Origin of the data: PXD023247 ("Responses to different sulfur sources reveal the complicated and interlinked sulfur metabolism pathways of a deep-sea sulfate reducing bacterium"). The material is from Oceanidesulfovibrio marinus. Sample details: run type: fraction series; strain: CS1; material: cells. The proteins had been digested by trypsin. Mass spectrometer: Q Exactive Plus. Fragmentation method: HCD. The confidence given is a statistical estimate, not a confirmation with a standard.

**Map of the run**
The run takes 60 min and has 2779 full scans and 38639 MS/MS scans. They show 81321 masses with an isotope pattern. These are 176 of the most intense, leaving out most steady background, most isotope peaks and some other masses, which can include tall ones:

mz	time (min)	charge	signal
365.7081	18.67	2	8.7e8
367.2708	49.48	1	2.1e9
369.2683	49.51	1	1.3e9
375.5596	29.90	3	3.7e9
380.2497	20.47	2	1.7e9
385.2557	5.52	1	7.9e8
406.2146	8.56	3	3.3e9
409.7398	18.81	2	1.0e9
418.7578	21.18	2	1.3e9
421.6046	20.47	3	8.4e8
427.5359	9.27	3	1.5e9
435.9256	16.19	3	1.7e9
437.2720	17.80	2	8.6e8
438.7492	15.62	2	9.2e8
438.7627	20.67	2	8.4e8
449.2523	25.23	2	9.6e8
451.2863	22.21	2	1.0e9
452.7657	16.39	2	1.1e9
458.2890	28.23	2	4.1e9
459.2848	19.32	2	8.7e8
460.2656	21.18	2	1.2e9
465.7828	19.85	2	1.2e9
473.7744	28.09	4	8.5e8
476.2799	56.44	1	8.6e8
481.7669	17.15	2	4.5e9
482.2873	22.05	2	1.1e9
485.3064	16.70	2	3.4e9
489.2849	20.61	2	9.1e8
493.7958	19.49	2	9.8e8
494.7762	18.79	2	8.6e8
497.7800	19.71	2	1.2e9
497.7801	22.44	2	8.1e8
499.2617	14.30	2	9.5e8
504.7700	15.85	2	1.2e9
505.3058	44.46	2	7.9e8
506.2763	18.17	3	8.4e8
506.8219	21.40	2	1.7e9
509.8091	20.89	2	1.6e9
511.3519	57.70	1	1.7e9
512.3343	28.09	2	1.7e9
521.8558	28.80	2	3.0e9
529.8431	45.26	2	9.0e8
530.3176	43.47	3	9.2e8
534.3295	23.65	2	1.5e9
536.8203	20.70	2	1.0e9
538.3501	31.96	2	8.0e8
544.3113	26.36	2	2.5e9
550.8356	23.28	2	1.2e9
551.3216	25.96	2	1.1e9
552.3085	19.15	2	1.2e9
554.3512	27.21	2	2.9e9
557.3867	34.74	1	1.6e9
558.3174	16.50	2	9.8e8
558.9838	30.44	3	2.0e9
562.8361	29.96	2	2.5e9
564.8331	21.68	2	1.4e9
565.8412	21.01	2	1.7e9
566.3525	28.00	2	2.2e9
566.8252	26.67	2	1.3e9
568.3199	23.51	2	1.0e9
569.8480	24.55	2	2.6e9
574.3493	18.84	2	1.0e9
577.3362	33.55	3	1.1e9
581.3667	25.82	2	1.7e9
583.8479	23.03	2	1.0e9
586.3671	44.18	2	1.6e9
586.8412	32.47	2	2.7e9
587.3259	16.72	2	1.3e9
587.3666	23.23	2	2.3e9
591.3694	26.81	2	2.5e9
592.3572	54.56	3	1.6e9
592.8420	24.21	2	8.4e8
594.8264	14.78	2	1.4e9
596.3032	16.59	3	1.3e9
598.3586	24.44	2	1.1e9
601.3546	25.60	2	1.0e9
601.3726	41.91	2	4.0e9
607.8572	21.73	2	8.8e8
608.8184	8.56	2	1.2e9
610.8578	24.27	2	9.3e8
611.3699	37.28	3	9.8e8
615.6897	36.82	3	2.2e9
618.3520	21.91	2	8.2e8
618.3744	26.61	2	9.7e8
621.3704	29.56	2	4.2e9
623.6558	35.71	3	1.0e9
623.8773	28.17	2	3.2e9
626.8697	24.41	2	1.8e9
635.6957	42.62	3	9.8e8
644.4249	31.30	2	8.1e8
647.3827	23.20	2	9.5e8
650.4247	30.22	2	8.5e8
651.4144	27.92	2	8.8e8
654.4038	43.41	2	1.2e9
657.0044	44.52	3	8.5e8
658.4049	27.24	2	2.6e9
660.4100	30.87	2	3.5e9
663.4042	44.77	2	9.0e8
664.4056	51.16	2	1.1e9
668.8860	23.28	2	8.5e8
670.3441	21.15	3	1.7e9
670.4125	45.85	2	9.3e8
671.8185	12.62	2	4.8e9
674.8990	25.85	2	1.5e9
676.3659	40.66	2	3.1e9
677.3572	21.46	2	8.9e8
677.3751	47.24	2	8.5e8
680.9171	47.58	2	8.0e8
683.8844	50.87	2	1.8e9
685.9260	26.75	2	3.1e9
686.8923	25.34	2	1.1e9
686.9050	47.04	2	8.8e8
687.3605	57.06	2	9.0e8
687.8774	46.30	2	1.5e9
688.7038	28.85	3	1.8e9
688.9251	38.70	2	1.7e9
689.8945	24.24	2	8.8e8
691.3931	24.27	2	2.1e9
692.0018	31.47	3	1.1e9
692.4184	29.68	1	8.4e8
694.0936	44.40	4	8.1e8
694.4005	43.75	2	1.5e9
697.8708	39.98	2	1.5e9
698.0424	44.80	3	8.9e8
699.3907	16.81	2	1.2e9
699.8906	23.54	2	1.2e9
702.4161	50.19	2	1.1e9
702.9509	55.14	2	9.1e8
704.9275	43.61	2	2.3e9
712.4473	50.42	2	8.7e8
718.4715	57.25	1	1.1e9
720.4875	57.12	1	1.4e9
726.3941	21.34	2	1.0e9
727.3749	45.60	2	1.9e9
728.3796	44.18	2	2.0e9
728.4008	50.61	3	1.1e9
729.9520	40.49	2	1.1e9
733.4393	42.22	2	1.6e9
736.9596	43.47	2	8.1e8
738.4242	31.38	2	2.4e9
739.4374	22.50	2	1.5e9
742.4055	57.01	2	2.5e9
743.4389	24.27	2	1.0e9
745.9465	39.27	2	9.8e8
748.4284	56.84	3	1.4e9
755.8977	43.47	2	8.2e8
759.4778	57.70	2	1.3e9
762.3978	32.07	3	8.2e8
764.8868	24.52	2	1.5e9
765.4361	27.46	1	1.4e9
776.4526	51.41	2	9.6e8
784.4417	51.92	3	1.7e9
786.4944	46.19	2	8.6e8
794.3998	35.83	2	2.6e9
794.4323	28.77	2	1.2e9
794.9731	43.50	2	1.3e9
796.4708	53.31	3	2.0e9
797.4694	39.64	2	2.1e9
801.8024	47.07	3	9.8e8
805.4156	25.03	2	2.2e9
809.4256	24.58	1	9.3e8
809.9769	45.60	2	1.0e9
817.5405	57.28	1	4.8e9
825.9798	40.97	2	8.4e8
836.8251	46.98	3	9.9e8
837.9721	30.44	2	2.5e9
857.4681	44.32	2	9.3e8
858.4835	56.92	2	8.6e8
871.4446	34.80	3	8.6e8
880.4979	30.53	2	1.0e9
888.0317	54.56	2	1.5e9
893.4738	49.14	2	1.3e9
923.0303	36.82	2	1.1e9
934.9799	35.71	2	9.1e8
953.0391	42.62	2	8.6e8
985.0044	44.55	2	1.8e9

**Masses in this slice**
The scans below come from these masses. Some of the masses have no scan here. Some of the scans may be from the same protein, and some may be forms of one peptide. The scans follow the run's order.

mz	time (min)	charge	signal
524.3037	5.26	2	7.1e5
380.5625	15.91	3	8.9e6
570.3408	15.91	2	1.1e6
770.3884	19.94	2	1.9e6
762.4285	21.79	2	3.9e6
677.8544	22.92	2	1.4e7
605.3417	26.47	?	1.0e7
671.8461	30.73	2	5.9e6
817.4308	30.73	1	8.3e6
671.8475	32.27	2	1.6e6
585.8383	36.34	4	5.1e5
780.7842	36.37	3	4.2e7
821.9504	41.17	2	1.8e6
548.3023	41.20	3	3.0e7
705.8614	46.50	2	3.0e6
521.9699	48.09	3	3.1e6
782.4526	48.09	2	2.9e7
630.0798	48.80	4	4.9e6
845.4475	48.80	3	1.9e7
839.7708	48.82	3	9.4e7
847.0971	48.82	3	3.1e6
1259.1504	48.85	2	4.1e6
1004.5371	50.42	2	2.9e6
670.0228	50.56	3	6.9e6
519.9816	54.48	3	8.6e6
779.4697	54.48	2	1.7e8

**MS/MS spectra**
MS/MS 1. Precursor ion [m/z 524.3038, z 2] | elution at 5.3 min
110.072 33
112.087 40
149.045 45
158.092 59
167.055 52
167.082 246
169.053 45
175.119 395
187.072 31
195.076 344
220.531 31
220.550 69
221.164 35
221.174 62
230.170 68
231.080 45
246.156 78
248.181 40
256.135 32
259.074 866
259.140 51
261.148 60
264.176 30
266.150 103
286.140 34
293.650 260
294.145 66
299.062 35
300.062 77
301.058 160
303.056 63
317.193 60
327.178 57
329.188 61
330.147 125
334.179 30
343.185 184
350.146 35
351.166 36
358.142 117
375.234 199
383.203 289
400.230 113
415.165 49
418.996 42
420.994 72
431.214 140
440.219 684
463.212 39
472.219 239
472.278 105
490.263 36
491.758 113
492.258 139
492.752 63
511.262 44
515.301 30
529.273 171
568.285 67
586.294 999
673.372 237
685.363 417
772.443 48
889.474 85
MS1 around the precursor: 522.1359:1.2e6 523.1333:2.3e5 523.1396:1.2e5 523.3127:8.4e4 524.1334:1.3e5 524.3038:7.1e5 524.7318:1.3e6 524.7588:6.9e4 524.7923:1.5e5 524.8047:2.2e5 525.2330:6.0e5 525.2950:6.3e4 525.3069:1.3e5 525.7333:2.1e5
Ranked matches:
#1 [+229.1629]-KAEDVTR | unlikely
#2 K[+229.1629]AEDVTR | unlikely
Protein: Protein HflK (hflK, A0A6P1ZMT4), if the peptide is right
Interpreted peaks under the best match:
175.119	y1
375.234	y3
490.263	y4
673.372	b4
772.443	b5
158.092	y1-NH3
259.140	y2-NH3
515.301	parent-H2O^2
112.087	imm. R-NH3
230.170	tag ion

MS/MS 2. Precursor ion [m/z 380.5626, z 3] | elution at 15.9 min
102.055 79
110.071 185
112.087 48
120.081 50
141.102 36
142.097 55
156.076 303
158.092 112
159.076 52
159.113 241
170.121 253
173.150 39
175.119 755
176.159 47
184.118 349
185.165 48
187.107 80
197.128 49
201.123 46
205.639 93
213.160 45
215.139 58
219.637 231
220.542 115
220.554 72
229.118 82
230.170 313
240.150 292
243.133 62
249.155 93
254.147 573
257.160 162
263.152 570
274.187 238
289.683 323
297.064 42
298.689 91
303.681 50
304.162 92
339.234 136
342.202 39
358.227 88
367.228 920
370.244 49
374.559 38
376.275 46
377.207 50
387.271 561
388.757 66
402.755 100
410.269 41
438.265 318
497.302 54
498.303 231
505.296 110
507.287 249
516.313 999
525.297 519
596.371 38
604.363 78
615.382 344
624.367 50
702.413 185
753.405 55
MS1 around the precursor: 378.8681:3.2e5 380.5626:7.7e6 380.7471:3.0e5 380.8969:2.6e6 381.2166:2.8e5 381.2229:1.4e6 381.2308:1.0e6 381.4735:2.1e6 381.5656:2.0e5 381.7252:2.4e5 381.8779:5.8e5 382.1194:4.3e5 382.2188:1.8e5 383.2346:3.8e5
Ranked matches:
#1 [+229.1629]-HASVELVR | confident
Protein: FHA domain-containing protein (DQK91_12070, A0A6P1ZFD2)
Interpreted peaks:
175.119	y1
274.187	y2
387.271	y3
516.313	y4
615.382	y5
702.413	y6
367.228	b1
184.118	b1^2
438.265	b2
219.637	b2^2
525.297	b3
263.152	b3^2
624.367	b4
753.405	b5
377.207	b5^2
158.092	y1-NH3
257.160	y2-NH3
370.244	y3-NH3
498.303	y4-H2O
507.287	b3-H2O
254.147	b3-H2O^2
303.681	b4-H2O^2
339.234	a1
410.269	a2
497.302	a3
596.371	a4
374.559	parent-H2O^3
159.076	internal AS
159.113	internal SV-CO
185.165	internal LV-CO
187.107	internal SV
201.123	internal VE-CO
213.160	internal LV
215.139	internal EL-CO
229.118	internal VE
243.133	internal EL
342.202	internal VEL
102.055	imm. E
110.071	imm. H
112.087	imm. R-NH3
230.170	tag ion

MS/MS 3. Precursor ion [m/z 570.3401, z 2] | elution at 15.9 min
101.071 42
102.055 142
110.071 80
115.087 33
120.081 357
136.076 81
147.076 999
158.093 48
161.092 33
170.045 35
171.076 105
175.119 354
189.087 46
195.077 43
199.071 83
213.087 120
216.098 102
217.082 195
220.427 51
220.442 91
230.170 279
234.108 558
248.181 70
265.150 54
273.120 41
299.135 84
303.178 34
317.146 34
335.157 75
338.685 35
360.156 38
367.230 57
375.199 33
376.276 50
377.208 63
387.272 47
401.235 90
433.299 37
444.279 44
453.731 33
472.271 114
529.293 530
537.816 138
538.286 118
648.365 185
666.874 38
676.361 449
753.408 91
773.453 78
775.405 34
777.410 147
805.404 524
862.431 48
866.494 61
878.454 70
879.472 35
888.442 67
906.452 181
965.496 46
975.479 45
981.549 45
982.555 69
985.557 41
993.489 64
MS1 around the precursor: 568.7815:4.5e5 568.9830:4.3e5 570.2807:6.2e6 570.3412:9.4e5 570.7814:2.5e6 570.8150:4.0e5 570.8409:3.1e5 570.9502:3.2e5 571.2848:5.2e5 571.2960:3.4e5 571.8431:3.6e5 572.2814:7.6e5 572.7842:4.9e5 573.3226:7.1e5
The same neutral mass as scan 2, in a different charge state and at about the same time. The peaks in common include scan 2's b1, b5, b5^2, y1 and y3.
Ranked matches:
#1 [+229.1629]-HASVELVR | probable
Protein: FHA domain-containing protein (DQK91_12070, A0A6P1ZFD2)
Interpreted peaks:
175.119	y1
387.272	y3
773.453	y7
367.230	b1
753.408	b5
377.208	b5^2
866.494	b6
158.093	y1-NH3
102.055	imm. E
110.071	imm. H
230.170	tag ion

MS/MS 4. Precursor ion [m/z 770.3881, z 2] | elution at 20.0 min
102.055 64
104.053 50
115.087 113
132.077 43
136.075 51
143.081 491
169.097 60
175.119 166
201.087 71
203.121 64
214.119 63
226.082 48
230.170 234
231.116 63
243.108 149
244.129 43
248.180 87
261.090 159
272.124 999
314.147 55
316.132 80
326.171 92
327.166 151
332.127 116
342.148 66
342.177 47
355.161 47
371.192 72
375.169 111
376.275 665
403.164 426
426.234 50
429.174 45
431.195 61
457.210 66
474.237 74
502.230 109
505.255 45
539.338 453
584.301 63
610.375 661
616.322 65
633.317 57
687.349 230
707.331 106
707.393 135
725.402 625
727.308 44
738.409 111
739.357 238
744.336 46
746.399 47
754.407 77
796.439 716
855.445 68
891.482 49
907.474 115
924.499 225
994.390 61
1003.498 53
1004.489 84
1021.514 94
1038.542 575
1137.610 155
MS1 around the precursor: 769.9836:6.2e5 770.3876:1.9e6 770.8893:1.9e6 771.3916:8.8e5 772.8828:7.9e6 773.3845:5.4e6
Ranked matches:
#1 AAEMVNQADAYK[+229.1629] | confident
Protein: Protein HflK (hflK, A0A6P1ZMT4)
Interpreted peaks:
376.275	y1
539.338	y2
610.375	y3
725.402	y4
796.439	y5
924.499	y6
1038.542	y7
1137.610	y8
143.081	b2
272.124	b3
403.164	b4
502.230	b5
744.336	b7
707.393	y4-H2O
907.474	y6-NH3
1021.514	y7-NH3
727.308	b7-NH3
115.087	a2
244.129	a3
375.169	a4
474.237	a5
201.087	internal AE
203.121	internal MV-CO
214.119	internal VN
231.116	internal MV
243.108	internal NQ
261.090	internal EM
314.147	internal NQA
332.127	internal AEM
342.177	internal VNQ
429.174	internal NQAD
431.195	internal AEMV
102.055	imm. E
104.053	imm. M
136.075	imm. Y
230.170	tag ion

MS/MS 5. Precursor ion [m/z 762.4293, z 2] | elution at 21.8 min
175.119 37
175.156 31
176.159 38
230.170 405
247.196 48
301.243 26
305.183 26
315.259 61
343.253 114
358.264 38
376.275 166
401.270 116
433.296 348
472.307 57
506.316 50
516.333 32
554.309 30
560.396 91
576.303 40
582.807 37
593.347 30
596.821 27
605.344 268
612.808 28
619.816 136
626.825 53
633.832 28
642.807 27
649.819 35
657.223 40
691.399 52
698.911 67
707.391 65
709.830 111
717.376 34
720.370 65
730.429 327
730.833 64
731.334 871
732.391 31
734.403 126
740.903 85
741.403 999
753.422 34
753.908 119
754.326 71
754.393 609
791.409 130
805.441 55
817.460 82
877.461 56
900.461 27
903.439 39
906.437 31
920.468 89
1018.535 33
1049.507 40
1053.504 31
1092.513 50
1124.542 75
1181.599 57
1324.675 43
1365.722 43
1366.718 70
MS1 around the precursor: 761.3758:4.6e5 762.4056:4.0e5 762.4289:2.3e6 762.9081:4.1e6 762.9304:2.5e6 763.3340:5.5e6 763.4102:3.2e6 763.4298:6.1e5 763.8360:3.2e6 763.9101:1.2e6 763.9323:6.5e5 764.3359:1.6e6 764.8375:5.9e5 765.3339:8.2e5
Ranked matches:
#1 [+229.1629]-IYSNPNTEK[+229.1629] | likely
Protein: Protein HflK (hflK, A0A6P1ZMT4), if the peptide is right
Interpreted peaks:
376.275	y1
817.460	y5
1018.535	y7
1181.599	y8
343.253	b1
506.316	b2
593.347	b3
707.391	b4
358.264	y1-H2O
315.259	a1
753.422	parent-H2O^2
753.908	parent-NH3^2
230.170	tag ion

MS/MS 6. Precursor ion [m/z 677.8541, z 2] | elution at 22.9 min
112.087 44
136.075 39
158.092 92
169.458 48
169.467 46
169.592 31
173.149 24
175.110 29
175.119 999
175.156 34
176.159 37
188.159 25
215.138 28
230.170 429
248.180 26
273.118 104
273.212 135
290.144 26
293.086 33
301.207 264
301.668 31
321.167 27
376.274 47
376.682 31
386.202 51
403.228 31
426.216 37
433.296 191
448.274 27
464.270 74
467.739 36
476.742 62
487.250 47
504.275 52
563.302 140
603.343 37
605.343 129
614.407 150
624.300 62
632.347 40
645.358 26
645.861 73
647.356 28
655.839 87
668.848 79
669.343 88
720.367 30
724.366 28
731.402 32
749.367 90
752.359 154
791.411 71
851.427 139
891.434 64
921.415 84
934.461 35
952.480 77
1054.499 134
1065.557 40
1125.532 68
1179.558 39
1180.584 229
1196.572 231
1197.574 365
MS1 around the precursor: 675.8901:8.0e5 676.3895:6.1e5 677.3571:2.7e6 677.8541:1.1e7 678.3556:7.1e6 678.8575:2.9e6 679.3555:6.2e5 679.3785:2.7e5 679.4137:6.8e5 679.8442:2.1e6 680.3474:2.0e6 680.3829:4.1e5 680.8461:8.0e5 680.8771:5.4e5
Ranked matches:
#1 [+229.1629]-AYC[+57.0215]QVTLDR | confident
Protein: histidine kinase (DQK91_18415, A0A6P1ZC64)
Interpreted peaks:
175.119	y1
290.144	y2
403.228	y3
504.275	y4
603.343	y5
731.402	y6
891.434	y7
1054.499	y8
301.207	b1
464.270	b2
624.300	b3
752.359	b4
851.427	b5
952.480	b6
1065.557	b7
1180.584	b8
158.092	y1-NH3
273.118	y2-NH3
386.202	y3-NH3
487.250	y4-NH3
934.461	b6-H2O
273.212	a1
724.366	a4
668.848	parent-H2O^2
669.343	parent-NH3^2
215.138	internal TL
112.087	imm. R-NH3
136.075	imm. Y
230.170	tag ion

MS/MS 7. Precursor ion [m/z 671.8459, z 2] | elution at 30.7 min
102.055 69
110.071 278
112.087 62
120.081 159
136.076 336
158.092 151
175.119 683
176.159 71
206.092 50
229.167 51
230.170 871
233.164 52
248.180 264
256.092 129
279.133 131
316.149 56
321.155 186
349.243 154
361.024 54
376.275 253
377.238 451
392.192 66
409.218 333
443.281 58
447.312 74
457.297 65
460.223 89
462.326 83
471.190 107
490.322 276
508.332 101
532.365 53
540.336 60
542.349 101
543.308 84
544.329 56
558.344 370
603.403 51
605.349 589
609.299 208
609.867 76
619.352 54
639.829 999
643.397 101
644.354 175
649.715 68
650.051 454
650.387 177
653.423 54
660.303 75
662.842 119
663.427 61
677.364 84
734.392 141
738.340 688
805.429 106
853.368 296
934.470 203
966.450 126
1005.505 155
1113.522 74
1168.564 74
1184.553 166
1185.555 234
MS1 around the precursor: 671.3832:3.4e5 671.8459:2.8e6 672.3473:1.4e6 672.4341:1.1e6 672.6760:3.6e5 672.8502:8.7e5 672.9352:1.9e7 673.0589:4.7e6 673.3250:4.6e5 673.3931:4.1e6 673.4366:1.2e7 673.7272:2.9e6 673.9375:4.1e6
Ranked matches:
#1 [+229.1629]-FIN[+0.9840]EAEAYR | confident
Protein: Protein HflK (hflK, A0A6P1ZMT4)
Interpreted peaks:
175.119	y1
409.218	y3
609.299	y5
738.340	y6
853.368	y7
966.450	y8
377.238	b1
490.322	b2
605.349	b3
734.392	b4
805.429	b5
934.470	b6
1005.505	b7
1168.564	b8
158.092	y1-NH3
321.155	y2-NH3
392.192	y3-NH3
349.243	a1
462.326	a2
662.842	parent-H2O^2
102.055	imm. E
112.087	imm. R-NH3
120.081	imm. F
136.076	imm. Y
230.170	tag ion

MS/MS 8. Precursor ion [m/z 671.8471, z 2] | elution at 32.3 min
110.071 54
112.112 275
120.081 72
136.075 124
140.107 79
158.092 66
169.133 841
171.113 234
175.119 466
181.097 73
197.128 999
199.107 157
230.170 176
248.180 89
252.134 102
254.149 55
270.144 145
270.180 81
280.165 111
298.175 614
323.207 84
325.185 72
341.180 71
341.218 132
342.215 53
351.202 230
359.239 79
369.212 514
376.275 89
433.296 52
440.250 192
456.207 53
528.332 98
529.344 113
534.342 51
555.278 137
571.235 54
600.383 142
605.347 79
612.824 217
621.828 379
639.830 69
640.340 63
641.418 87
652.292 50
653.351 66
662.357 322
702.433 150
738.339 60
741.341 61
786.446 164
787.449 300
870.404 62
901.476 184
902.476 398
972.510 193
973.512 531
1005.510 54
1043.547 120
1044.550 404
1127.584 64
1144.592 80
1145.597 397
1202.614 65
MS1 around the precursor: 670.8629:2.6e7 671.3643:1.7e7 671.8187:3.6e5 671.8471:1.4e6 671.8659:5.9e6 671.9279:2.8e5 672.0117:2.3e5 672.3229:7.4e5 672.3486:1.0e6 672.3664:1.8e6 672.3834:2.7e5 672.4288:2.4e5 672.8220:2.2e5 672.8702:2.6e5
Ranked matches:
#1 [+229.1629]-FIN[+0.9840]EAEAYR | unlikely
Protein: Protein HflK (hflK, A0A6P1ZMT4), if the peptide is right
Interpreted peaks:
175.119	y1
738.339	y6
605.347	b3
1005.510	b7
158.092	y1-NH3
120.081	imm. F
136.075	imm. Y
230.170	tag ion

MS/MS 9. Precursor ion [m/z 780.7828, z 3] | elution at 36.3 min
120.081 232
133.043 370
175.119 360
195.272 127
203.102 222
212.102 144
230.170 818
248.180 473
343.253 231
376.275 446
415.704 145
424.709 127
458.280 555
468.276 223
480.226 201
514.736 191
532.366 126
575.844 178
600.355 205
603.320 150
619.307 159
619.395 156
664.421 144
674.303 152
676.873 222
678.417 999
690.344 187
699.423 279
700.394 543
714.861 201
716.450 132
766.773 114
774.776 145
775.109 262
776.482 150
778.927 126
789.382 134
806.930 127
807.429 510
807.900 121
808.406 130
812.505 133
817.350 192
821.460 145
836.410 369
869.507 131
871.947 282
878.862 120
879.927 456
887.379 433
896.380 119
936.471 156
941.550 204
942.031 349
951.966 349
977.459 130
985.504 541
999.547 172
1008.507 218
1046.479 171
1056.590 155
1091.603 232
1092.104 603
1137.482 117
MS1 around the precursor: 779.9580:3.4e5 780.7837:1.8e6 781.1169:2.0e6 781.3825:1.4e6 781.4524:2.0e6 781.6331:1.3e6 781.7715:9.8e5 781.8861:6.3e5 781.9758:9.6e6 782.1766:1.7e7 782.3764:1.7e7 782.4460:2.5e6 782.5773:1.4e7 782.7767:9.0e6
Ranked matches:
#1 [+229.1629]-LDAAVLEGK[+229.1629]PVGEQTQAR | confident
Protein: SAM-dependent methyltransferase (DQK91_11540, A0A6P1ZI15)
Interpreted peaks:
175.119	y1
603.320	y5
789.382	y7
985.504	y9
700.394	y11^2
821.460	y13^2
942.031	y16^2
999.547	y17^2
343.253	b1
458.280	b2
600.355	b4
699.423	b5
812.505	b6
941.550	b7
678.417	b9^2
776.482	b11^2
869.507	b13^2
774.776	parent-H2O^3
775.109	parent-NH3^3
230.170	tag ion

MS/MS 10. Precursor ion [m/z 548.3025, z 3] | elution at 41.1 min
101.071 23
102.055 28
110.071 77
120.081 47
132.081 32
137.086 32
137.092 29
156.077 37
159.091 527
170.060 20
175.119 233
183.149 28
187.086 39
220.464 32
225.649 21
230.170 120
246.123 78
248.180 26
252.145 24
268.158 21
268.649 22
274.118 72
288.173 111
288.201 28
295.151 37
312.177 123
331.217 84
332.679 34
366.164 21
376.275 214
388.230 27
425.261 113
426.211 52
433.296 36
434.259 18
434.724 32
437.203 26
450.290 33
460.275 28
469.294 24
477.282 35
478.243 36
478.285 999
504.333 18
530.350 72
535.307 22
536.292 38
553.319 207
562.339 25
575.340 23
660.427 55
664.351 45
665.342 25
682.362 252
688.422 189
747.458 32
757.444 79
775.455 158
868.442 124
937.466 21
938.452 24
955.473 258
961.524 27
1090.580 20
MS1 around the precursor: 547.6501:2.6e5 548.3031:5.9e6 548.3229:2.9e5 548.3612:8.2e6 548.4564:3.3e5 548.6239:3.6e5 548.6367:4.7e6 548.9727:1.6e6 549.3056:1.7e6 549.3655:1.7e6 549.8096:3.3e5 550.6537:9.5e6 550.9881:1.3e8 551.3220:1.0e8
Ranked matches:
#1 [+229.1629]-TFPISWEQLHR | confident
Protein: Xanthine phosphoribosyltransferase (DQK91_01570, A0A6P1ZLF6)
Interpreted peaks:
175.119	y1
312.177	y2
425.261	y3
553.319	y4
682.362	y5
868.442	y6
434.724	y6^2
955.473	y7
478.243	y7^2
331.217	b1
478.285	b2
575.340	b3
688.422	b4
775.455	b5
1090.580	b7
295.151	y2-NH3
535.307	y4-H2O
536.292	y4-NH3
268.649	y4-NH3^2
664.351	y5-H2O
665.342	y5-NH3
332.679	y5-H2O^2
426.211	y6-NH3^2
937.466	y7-H2O
938.452	y7-NH3
460.275	b2-H2O
757.444	b5-H2O
450.290	a2
660.427	a4
747.458	a5
246.123	internal SW-CO
274.118	internal SW
101.071	imm. Q
102.055	imm. E
110.071	imm. H
120.081	imm. F
159.091	imm. W
230.170	tag ion

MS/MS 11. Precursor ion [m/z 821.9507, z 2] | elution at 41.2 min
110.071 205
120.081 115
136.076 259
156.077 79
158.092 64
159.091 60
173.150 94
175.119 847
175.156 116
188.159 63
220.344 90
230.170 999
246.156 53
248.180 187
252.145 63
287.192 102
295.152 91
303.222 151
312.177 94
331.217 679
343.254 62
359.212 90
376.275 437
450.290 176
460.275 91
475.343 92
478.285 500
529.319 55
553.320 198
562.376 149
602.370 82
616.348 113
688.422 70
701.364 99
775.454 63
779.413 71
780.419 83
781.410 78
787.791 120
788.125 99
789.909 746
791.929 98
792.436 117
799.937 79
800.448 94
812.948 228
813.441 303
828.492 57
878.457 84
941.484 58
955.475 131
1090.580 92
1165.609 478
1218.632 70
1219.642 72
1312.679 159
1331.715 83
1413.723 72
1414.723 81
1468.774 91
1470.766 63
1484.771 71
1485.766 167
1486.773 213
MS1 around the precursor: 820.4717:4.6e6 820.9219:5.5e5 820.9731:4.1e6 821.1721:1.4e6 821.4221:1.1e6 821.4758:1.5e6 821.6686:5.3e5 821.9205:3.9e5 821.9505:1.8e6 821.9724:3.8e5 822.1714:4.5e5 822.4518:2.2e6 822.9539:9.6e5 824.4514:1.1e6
Same neutral mass as scan 10, at another charge and at about the same time. The peaks in common include that scan's b2, b4, b5, b7, y1, y2, y4 and y7.
Ranked matches:
#1 [+229.1629]-TFPISWEQLHR | confident
Protein: Xanthine phosphoribosyltransferase (DQK91_01570, A0A6P1ZLF6)
Interpreted peaks:
175.119	y1
312.177	y2
553.320	y4
955.475	y7
1165.609	y9
1312.679	y10
331.217	b1
478.285	b2
688.422	b4
775.454	b5
1090.580	b7
1218.632	b8
1331.715	b9
1468.774	b10
158.092	y1-NH3
295.152	y2-NH3
460.275	b2-H2O
303.222	a1
450.290	a2
812.948	parent-H2O^2
813.441	parent-NH3^2
110.071	imm. H
120.081	imm. F
159.091	imm. W
230.170	tag ion
1219.642	b8 13C

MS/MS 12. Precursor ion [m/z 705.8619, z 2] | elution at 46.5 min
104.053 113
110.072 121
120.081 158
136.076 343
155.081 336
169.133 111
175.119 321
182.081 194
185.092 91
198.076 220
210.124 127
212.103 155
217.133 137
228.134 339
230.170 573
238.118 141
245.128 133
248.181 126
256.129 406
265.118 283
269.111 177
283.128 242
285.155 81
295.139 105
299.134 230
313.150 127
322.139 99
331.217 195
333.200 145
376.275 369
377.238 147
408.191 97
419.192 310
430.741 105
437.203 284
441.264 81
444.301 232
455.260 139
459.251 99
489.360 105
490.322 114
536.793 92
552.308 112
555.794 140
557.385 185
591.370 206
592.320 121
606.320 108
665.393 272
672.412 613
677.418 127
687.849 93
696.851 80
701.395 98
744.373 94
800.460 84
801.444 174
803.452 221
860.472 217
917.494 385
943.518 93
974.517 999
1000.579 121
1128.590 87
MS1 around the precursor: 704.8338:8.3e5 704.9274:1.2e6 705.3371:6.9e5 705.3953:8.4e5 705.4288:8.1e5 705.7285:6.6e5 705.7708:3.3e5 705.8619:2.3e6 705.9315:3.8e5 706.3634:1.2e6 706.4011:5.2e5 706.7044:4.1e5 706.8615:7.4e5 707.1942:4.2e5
Ranked matches:
#1 [+229.1629]-TLLDMGGGPGTY | confident
Protein: SAM-dependent methyltransferase (DQK91_11540, A0A6P1ZI15)
Interpreted peaks:
182.081	y1
283.128	y2
437.203	y4
331.217	b1
444.301	b2
557.385	b3
672.412	b4
803.452	b5
860.472	b6
917.494	b7
974.517	b8
1128.590	b10
265.118	y2-H2O
322.139	y3-H2O
419.192	y4-H2O
696.851	parent-H2O^2
155.081	internal GP
212.103	internal GGP
238.118	internal PGT-H2O
256.129	internal PGT
313.150	internal GPGT
104.053	imm. M
136.076	imm. Y
230.170	tag ion

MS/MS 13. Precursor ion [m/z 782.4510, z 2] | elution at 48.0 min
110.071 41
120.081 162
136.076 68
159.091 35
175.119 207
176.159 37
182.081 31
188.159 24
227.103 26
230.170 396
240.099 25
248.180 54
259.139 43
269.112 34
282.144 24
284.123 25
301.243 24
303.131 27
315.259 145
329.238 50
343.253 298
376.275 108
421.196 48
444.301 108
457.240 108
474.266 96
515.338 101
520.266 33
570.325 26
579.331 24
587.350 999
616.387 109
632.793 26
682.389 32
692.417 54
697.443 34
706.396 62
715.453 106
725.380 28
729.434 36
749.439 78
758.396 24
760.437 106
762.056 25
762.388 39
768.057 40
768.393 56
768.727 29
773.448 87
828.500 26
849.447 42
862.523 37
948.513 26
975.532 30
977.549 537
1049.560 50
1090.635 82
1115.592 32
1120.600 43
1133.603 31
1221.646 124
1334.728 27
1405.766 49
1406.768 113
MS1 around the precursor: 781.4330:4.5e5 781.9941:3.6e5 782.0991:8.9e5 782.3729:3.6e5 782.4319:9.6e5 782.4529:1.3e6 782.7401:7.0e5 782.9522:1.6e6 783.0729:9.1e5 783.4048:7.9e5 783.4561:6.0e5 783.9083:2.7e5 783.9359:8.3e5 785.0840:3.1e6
Ranked matches:
#1 [+229.1629]-LTATVFDLPTTR | confident
Protein: SAM-dependent methyltransferase (DQK91_11540, A0A6P1ZI15)
Interpreted peaks:
175.119	y1
474.266	y4
587.350	y5
849.447	y7
948.513	y8
1049.560	y9
1120.600	y10
1221.646	y11
343.253	b1
444.301	b2
515.338	b3
616.387	b4
715.453	b5
862.523	b6
977.549	b7
1090.635	b8
259.139	y2-NH3
457.240	y4-NH3
570.325	y5-NH3
697.443	b5-H2O
315.259	a1
773.448	parent-H2O^2
120.081	imm. F
230.170	tag ion

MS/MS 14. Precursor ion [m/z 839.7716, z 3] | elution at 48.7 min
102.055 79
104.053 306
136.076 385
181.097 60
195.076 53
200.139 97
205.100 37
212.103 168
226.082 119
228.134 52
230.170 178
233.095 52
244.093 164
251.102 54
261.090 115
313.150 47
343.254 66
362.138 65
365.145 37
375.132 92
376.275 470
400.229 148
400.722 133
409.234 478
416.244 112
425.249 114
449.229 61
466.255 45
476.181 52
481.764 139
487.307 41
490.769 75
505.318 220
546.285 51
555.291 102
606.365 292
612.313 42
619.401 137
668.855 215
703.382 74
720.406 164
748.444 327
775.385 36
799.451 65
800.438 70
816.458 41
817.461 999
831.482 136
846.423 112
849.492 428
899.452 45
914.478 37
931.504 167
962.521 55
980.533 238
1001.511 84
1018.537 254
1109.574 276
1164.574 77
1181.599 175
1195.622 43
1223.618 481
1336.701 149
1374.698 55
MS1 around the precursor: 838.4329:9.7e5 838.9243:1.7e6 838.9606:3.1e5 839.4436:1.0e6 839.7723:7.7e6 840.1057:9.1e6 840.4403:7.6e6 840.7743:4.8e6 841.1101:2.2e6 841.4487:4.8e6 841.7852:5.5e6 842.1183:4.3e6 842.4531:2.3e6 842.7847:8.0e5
Ranked matches:
#1 [+229.1629]-LYLETMENIYSNPNTEK[+229.1629] | confident
Protein: Protein HflK (hflK, A0A6P1ZMT4)
Interpreted peaks:
376.275	y1
505.318	y2
606.365	y3
720.406	y4
817.461	y5
409.234	y5^2
931.504	y6
466.255	y6^2
1018.537	y7
1181.599	y8
343.254	b1
619.401	b3
748.444	b4
849.492	b5
980.533	b6
1109.574	b7
1223.618	b8
1336.701	b9
487.307	y2-H2O
703.382	y4-NH3
799.451	y5-H2O
800.438	y5-NH3
400.229	y5-H2O^2
400.722	y5-NH3^2
914.478	y6-NH3
1001.511	y7-NH3
1164.574	y8-NH3
831.482	b5-H2O
962.521	b6-H2O
1195.622	a8
200.139	internal NI-CO
205.100	internal TM-CO
212.103	internal NP
226.082	internal EN-H2O
228.134	internal NI
233.095	internal TM
244.093	internal EN
251.102	internal YS
261.090	internal ME
313.150	internal PNT
362.138	internal ETM
365.145	internal YSN
375.132	internal MEN
476.181	internal TMEN
102.055	imm. E
104.053	imm. M
136.076	imm. Y
230.170	tag ion

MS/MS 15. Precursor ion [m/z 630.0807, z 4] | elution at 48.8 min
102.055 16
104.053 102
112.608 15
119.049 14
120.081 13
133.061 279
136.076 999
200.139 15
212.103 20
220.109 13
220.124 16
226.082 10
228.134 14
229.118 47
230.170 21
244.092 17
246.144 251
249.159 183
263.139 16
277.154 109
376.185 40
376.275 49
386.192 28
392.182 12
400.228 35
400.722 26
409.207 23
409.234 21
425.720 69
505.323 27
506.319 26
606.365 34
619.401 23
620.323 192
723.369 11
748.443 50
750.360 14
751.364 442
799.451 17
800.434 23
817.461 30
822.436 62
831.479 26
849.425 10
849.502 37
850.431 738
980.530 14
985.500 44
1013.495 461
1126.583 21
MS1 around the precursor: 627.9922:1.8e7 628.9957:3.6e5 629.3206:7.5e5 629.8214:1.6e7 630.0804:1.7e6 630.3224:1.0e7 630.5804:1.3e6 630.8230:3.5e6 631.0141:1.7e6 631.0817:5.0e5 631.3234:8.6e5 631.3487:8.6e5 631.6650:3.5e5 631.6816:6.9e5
Same neutral mass as scan 14, at another charge and at about the same time. The peaks in common include that scan's b3, b4, b6, y1, y2, y3, y5 and y5^2.
Ranked matches:
#1 [+229.1629]-LYLETMENIYSNPNTEK[+229.1629] | confident
Protein: Protein HflK (hflK, A0A6P1ZMT4)
Interpreted peaks:
376.275	y1
505.323	y2
606.365	y3
817.461	y5
409.234	y5^2
506.319	b2
619.401	b3
748.443	b4
980.530	b6
799.451	y5-H2O
800.434	y5-NH3
400.228	y5-H2O^2
400.722	y5-NH3^2
831.479	b5-H2O
102.055	imm. E
104.053	imm. M
136.076	imm. Y
230.170	tag ion

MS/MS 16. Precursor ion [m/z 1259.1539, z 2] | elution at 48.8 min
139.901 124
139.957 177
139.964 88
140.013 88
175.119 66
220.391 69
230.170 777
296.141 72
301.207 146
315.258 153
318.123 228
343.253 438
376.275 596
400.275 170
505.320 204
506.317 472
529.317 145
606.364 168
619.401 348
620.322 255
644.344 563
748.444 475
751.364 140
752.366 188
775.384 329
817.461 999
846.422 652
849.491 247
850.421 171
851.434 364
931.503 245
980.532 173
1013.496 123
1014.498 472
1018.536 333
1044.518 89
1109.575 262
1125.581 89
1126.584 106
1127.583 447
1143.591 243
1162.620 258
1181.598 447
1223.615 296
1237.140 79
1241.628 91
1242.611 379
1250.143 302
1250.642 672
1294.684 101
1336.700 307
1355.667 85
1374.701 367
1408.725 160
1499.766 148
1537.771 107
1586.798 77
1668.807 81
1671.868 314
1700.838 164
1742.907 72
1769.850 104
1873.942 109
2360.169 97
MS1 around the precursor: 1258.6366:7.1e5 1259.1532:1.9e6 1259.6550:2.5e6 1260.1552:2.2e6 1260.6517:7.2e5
Same neutral mass as scan 14, in a different charge state and at about the same time. Shared peaks include that scan's b9, y1, y2, y3, y5, y6, y7 and y8.
Ranked matches:
#1 [+229.1629]-LYLETMENIYSNPNTEK[+229.1629] | confident
Protein: Protein HflK (hflK, A0A6P1ZMT4)
Interpreted peaks:
376.275	y1
505.320	y2
606.364	y3
817.461	y5
931.503	y6
1018.536	y7
1181.598	y8
1294.684	y9
1408.725	y10
1537.771	y11
1668.807	y12
1769.850	y13
343.253	b1
506.317	b2
619.401	b3
748.444	b4
849.491	b5
980.532	b6
1109.575	b7
1223.615	b8
1336.700	b9
1499.766	b10
1586.798	b11
1700.838	b12
315.258	a1
1250.143	parent-H2O^2
1250.642	parent-NH3^2
230.170	tag ion

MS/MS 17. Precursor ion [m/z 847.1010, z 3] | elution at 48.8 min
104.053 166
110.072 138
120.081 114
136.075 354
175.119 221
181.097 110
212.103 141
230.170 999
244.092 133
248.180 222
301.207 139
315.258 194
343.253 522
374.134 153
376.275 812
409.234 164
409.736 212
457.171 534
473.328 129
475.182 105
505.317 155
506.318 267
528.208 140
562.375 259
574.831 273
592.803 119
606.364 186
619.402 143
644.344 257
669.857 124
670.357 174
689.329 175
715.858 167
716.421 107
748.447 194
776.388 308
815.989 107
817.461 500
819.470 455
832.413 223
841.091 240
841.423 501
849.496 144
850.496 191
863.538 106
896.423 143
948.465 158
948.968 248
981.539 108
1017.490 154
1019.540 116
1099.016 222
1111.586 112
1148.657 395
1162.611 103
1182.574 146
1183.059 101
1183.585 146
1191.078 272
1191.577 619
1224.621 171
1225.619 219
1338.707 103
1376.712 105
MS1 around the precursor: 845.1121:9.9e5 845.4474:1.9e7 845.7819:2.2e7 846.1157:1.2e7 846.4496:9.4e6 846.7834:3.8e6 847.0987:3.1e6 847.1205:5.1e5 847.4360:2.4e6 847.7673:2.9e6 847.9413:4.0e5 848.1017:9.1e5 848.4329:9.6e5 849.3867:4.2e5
Against scan 15, the neutral mass is about 21.99 Da heavier. Shared peaks include scan 15's b2, b3, b4, y1, y2, y3, y5 and y5^2.
Ranked matches:
#1 [+229.1629]-LYLETMENIYSNPNTEK[+229.1629], carrying a sodium ion in place of a proton (+21.982 Da) at an undetermined site | probable
Protein: Protein HflK (hflK, A0A6P1ZMT4)
Interpreted peaks:
376.275	y1
505.317	y2
606.364	y3
817.461	y5
409.234	y5^2
896.423	y13^2
1017.490	y15^2
1099.016	y16^2
343.253	b1
506.318	b2
619.402	b3
748.447	b4
849.496	b5
315.258	a1
841.091	parent-H2O^3
841.423	parent-NH3^3
104.053	imm. M
136.075	imm. Y
230.170	tag ion

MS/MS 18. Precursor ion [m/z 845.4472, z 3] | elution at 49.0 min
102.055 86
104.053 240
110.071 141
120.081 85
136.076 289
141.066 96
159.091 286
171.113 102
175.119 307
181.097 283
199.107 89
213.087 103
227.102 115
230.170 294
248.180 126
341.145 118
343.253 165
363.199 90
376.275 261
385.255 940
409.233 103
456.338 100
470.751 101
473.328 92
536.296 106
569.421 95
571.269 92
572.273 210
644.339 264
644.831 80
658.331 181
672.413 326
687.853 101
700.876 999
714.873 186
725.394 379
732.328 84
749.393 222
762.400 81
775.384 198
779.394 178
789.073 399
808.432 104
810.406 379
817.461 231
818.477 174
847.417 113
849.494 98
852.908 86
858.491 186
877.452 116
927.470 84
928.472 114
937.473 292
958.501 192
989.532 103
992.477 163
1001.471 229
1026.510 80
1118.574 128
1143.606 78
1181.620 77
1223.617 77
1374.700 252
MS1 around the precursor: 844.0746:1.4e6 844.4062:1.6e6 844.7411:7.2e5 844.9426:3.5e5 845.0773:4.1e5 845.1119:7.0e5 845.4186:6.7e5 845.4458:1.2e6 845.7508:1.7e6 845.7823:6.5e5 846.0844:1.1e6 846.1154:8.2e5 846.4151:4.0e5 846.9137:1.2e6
Ranked matches:
#1 [+229.1629]-LYLETM[+15.9949]ENIYSNPNTEK[+229.1629] isolated at M+1 | unlikely
#2 [+229.1629]-LLDGEADVGPVWATEAAHARAR | unlikely
Protein: Protein HflK (hflK, A0A6P1ZMT4), if the peptide is right
Interpreted peaks under the best match:
376.275	y1
817.461	y5
409.233	y5^2
343.253	b1
849.494	b5
102.055	imm. E
104.053	imm. M
136.076	imm. Y
230.170	tag ion

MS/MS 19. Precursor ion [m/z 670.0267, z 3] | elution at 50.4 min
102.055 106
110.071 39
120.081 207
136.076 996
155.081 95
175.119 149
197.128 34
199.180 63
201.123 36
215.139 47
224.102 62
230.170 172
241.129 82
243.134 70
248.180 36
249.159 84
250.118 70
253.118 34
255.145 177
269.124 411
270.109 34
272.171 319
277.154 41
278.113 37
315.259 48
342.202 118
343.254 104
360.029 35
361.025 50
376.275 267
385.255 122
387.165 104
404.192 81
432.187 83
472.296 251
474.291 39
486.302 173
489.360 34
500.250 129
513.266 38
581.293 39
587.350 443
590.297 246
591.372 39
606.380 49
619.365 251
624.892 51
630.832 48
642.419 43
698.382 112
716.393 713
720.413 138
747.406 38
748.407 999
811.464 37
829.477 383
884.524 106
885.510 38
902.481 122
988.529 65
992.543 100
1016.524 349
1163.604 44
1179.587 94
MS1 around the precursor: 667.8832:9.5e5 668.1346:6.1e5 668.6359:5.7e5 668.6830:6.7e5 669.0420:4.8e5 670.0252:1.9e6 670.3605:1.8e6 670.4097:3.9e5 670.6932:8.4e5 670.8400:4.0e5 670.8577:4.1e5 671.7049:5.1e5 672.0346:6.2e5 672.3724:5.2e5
Ranked matches:
#1 [+229.1629]-IEFEPGNYLETTLPR | confident
Protein: SAM-dependent methyltransferase (DQK91_11540, A0A6P1ZI15)
Interpreted peaks:
175.119	y1
272.171	y2
385.255	y3
486.302	y4
587.350	y5
716.393	y6
829.477	y7
992.543	y8
1163.604	y10
630.832	y11^2
343.254	b1
472.296	b2
619.365	b3
748.407	b4
902.481	b6
1016.524	b7
1179.587	b8
255.145	y2-NH3
698.382	y6-H2O
811.464	y7-H2O
315.259	a1
591.372	a3
720.413	a4
988.529	a7
155.081	internal PG
197.128	internal TL-H2O
215.139	internal TL
243.134	internal LE
249.159	internal YL-CO
250.118	internal NY-CO
269.124	internal PGN
277.154	internal YL
278.113	internal NY
432.187	internal PGNY
102.055	imm. E
120.081	imm. F
136.076	imm. Y
230.170	tag ion

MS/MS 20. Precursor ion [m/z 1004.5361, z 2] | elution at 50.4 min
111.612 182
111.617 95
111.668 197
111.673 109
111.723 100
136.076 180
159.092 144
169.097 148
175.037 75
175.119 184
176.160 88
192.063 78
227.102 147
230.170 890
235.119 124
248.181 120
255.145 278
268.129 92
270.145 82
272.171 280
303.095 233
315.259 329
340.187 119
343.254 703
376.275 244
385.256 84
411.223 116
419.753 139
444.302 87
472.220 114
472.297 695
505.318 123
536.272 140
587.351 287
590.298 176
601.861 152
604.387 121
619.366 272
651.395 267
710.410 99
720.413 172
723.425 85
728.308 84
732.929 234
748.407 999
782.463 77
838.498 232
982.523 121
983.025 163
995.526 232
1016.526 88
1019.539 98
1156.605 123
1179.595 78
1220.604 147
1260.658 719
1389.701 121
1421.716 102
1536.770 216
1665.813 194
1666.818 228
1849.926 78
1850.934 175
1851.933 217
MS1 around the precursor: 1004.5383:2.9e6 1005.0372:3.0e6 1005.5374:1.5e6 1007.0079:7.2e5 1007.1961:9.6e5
Same neutral mass as scan 19, in a different charge state and at about the same time. Shared peaks include that scan's b3, b4, b7, b8, y1, y2, y3 and y5.
Ranked matches:
#1 [+229.1629]-IEFEPGNYLETTLPR | confident
Protein: SAM-dependent methyltransferase (DQK91_11540, A0A6P1ZI15)
Interpreted peaks:
175.119	y1
272.171	y2
385.256	y3
587.351	y5
1260.658	y11
1389.701	y12
1536.770	y13
1665.813	y14
343.254	b1
472.297	b2
619.366	b3
748.407	b4
1016.526	b7
1179.595	b8
1421.716	b10
255.145	y2-NH3
315.259	a1
444.302	a2
720.413	a4
995.526	parent-H2O^2
227.102	internal EP
136.076	imm. Y
230.170	tag ion
1666.818	y14 13C

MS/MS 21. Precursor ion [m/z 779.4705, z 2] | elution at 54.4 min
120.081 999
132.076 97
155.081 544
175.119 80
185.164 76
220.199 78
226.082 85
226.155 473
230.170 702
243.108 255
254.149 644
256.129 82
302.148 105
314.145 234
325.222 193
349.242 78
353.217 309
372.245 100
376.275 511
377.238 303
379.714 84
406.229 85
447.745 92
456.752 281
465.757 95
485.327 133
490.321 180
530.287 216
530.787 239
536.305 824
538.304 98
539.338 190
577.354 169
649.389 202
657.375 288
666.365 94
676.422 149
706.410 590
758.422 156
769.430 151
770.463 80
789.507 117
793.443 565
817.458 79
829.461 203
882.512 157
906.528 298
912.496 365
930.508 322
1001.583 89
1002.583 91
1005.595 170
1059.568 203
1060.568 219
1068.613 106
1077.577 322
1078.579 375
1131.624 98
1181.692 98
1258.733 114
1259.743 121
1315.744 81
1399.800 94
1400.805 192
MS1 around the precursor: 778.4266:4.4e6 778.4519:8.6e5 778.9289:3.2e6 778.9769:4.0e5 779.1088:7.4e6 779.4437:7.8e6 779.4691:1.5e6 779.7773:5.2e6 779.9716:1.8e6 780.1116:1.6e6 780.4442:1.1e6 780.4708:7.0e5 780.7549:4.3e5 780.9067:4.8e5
Ranked matches:
#1 [+229.1629]-FLSVLTEYK[+229.1629] | confident
Protein: Protein HflK (hflK, A0A6P1ZMT4)
Interpreted peaks:
376.275	y1
539.338	y2
769.430	y4
882.512	y5
1068.613	y7
1181.692	y8
377.238	b1
490.321	b2
577.354	b3
676.422	b4
789.507	b5
1001.583	b7-H2O
349.242	a1
770.463	parent-H2O^2
120.081	imm. F
230.170	tag ion
1002.583	b7-H2O 13C

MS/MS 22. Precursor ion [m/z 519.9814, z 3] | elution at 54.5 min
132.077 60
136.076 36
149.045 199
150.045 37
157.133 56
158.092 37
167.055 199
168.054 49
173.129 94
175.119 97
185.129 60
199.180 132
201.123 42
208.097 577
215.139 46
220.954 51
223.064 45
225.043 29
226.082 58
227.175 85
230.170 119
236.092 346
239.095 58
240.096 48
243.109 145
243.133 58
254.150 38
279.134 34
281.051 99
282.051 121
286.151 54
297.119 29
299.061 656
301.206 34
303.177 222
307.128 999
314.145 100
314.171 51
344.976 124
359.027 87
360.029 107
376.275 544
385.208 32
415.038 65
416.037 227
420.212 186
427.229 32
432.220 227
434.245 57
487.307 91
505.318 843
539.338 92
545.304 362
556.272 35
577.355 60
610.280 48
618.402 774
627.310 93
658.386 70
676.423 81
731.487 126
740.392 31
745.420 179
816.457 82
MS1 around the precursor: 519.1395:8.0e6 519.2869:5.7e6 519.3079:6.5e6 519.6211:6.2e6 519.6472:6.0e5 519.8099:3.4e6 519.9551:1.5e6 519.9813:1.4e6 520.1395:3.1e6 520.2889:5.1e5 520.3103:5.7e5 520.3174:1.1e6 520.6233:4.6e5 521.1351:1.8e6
Same neutral mass as scan 21, in a different charge state and at about the same time. The peaks in common include scan 21's b3, b4, y1 and y2.
Ranked matches:
#1 [+229.1629]-FLSVLTEYK[+229.1629] | probable
Protein: Protein HflK (hflK, A0A6P1ZMT4)
Interpreted peaks:
376.275	y1
539.338	y2
577.355	b3
676.423	b4
136.076	imm. Y
230.170	tag ion

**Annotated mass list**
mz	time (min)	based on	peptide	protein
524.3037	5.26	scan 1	[+229.1629]-KAEDVTR (only a guess)	hflK, if the peptide is right
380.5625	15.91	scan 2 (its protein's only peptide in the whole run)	[+229.1629]-HASVELVR	FHA domain-containing protein (A0A6P1ZFD2) (rests on one peptide)
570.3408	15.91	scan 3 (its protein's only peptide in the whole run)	[+229.1629]-HASVELVR	FHA domain-containing protein (A0A6P1ZFD2) (rests on one peptide)
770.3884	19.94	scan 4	AAEMVNQADAYK[+229.1629]	hflK
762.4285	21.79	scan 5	[+229.1629]-IYSNPNTEK[+229.1629] (uncertain)	hflK, if the peptide is right
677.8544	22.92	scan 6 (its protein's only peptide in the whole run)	[+229.1629]-AYC[+57.0215]QVTLDR	histidine kinase (A0A6P1ZC64) (rests on one peptide)
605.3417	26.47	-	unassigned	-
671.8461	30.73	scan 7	[+229.1629]-FIN[+0.9840]EAEAYR	hflK
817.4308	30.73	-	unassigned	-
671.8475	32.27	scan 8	[+229.1629]-FIN[+0.9840]EAEAYR (only a guess)	hflK, if the peptide is right
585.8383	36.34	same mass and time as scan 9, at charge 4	[+229.1629]-LDAAVLEGK[+229.1629]PVGEQTQAR	SAM-dependent methyltransferase (A0A6P1ZI15)
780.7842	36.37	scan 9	[+229.1629]-LDAAVLEGK[+229.1629]PVGEQTQAR	SAM-dependent methyltransferase (A0A6P1ZI15)
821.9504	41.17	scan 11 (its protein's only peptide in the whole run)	[+229.1629]-TFPISWEQLHR	Xanthine phosphoribosyltransferase (A0A6P1ZLF6) (rests on one peptide)
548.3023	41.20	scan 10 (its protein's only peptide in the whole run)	[+229.1629]-TFPISWEQLHR	Xanthine phosphoribosyltransferase (A0A6P1ZLF6) (rests on one peptide)
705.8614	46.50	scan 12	[+229.1629]-TLLDMGGGPGTY	SAM-dependent methyltransferase (A0A6P1ZI15)
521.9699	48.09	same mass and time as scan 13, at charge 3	[+229.1629]-LTATVFDLPTTR	SAM-dependent methyltransferase (A0A6P1ZI15)
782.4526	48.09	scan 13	[+229.1629]-LTATVFDLPTTR	SAM-dependent methyltransferase (A0A6P1ZI15)
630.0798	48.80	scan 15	[+229.1629]-LYLETMENIYSNPNTEK[+229.1629]	hflK
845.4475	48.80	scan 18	[+229.1629]-LYLETM[+15.9949]ENIYSNPNTEK[+229.1629] isolated at M+1 (only a guess)	hflK, if the peptide is right
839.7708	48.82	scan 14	[+229.1629]-LYLETMENIYSNPNTEK[+229.1629]	hflK
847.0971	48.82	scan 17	[+229.1629]-LYLETMENIYSNPNTEK[+229.1629] + a sodium ion in place of a proton (+21.982 Da) (site open)	hflK
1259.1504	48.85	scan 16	[+229.1629]-LYLETMENIYSNPNTEK[+229.1629]	hflK
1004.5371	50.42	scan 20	[+229.1629]-IEFEPGNYLETTLPR	SAM-dependent methyltransferase (A0A6P1ZI15)
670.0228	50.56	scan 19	[+229.1629]-IEFEPGNYLETTLPR	SAM-dependent methyltransferase (A0A6P1ZI15)
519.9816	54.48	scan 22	[+229.1629]-FLSVLTEYK[+229.1629]	hflK
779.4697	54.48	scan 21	[+229.1629]-FLSVLTEYK[+229.1629]	hflK

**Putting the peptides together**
- Scans 4, 7, 14, 15, 16, 17, 21 and 22: 4 peptides of Protein HflK (hflK, A0A6P1ZMT4). These scans cover residues 244-252, 263-274, 288-296 and 306-322 of its 364 residues. Scans 1, 5, 8 and 18 may belong here too.
- Scans 9, 12, 13, 19 and 20: 4 peptides of SAM-dependent methyltransferase (DQK91_11540, A0A6P1ZI15). These scans cover residues 110-127, 160-171, 182-193 and 209-223 of its 330 residues.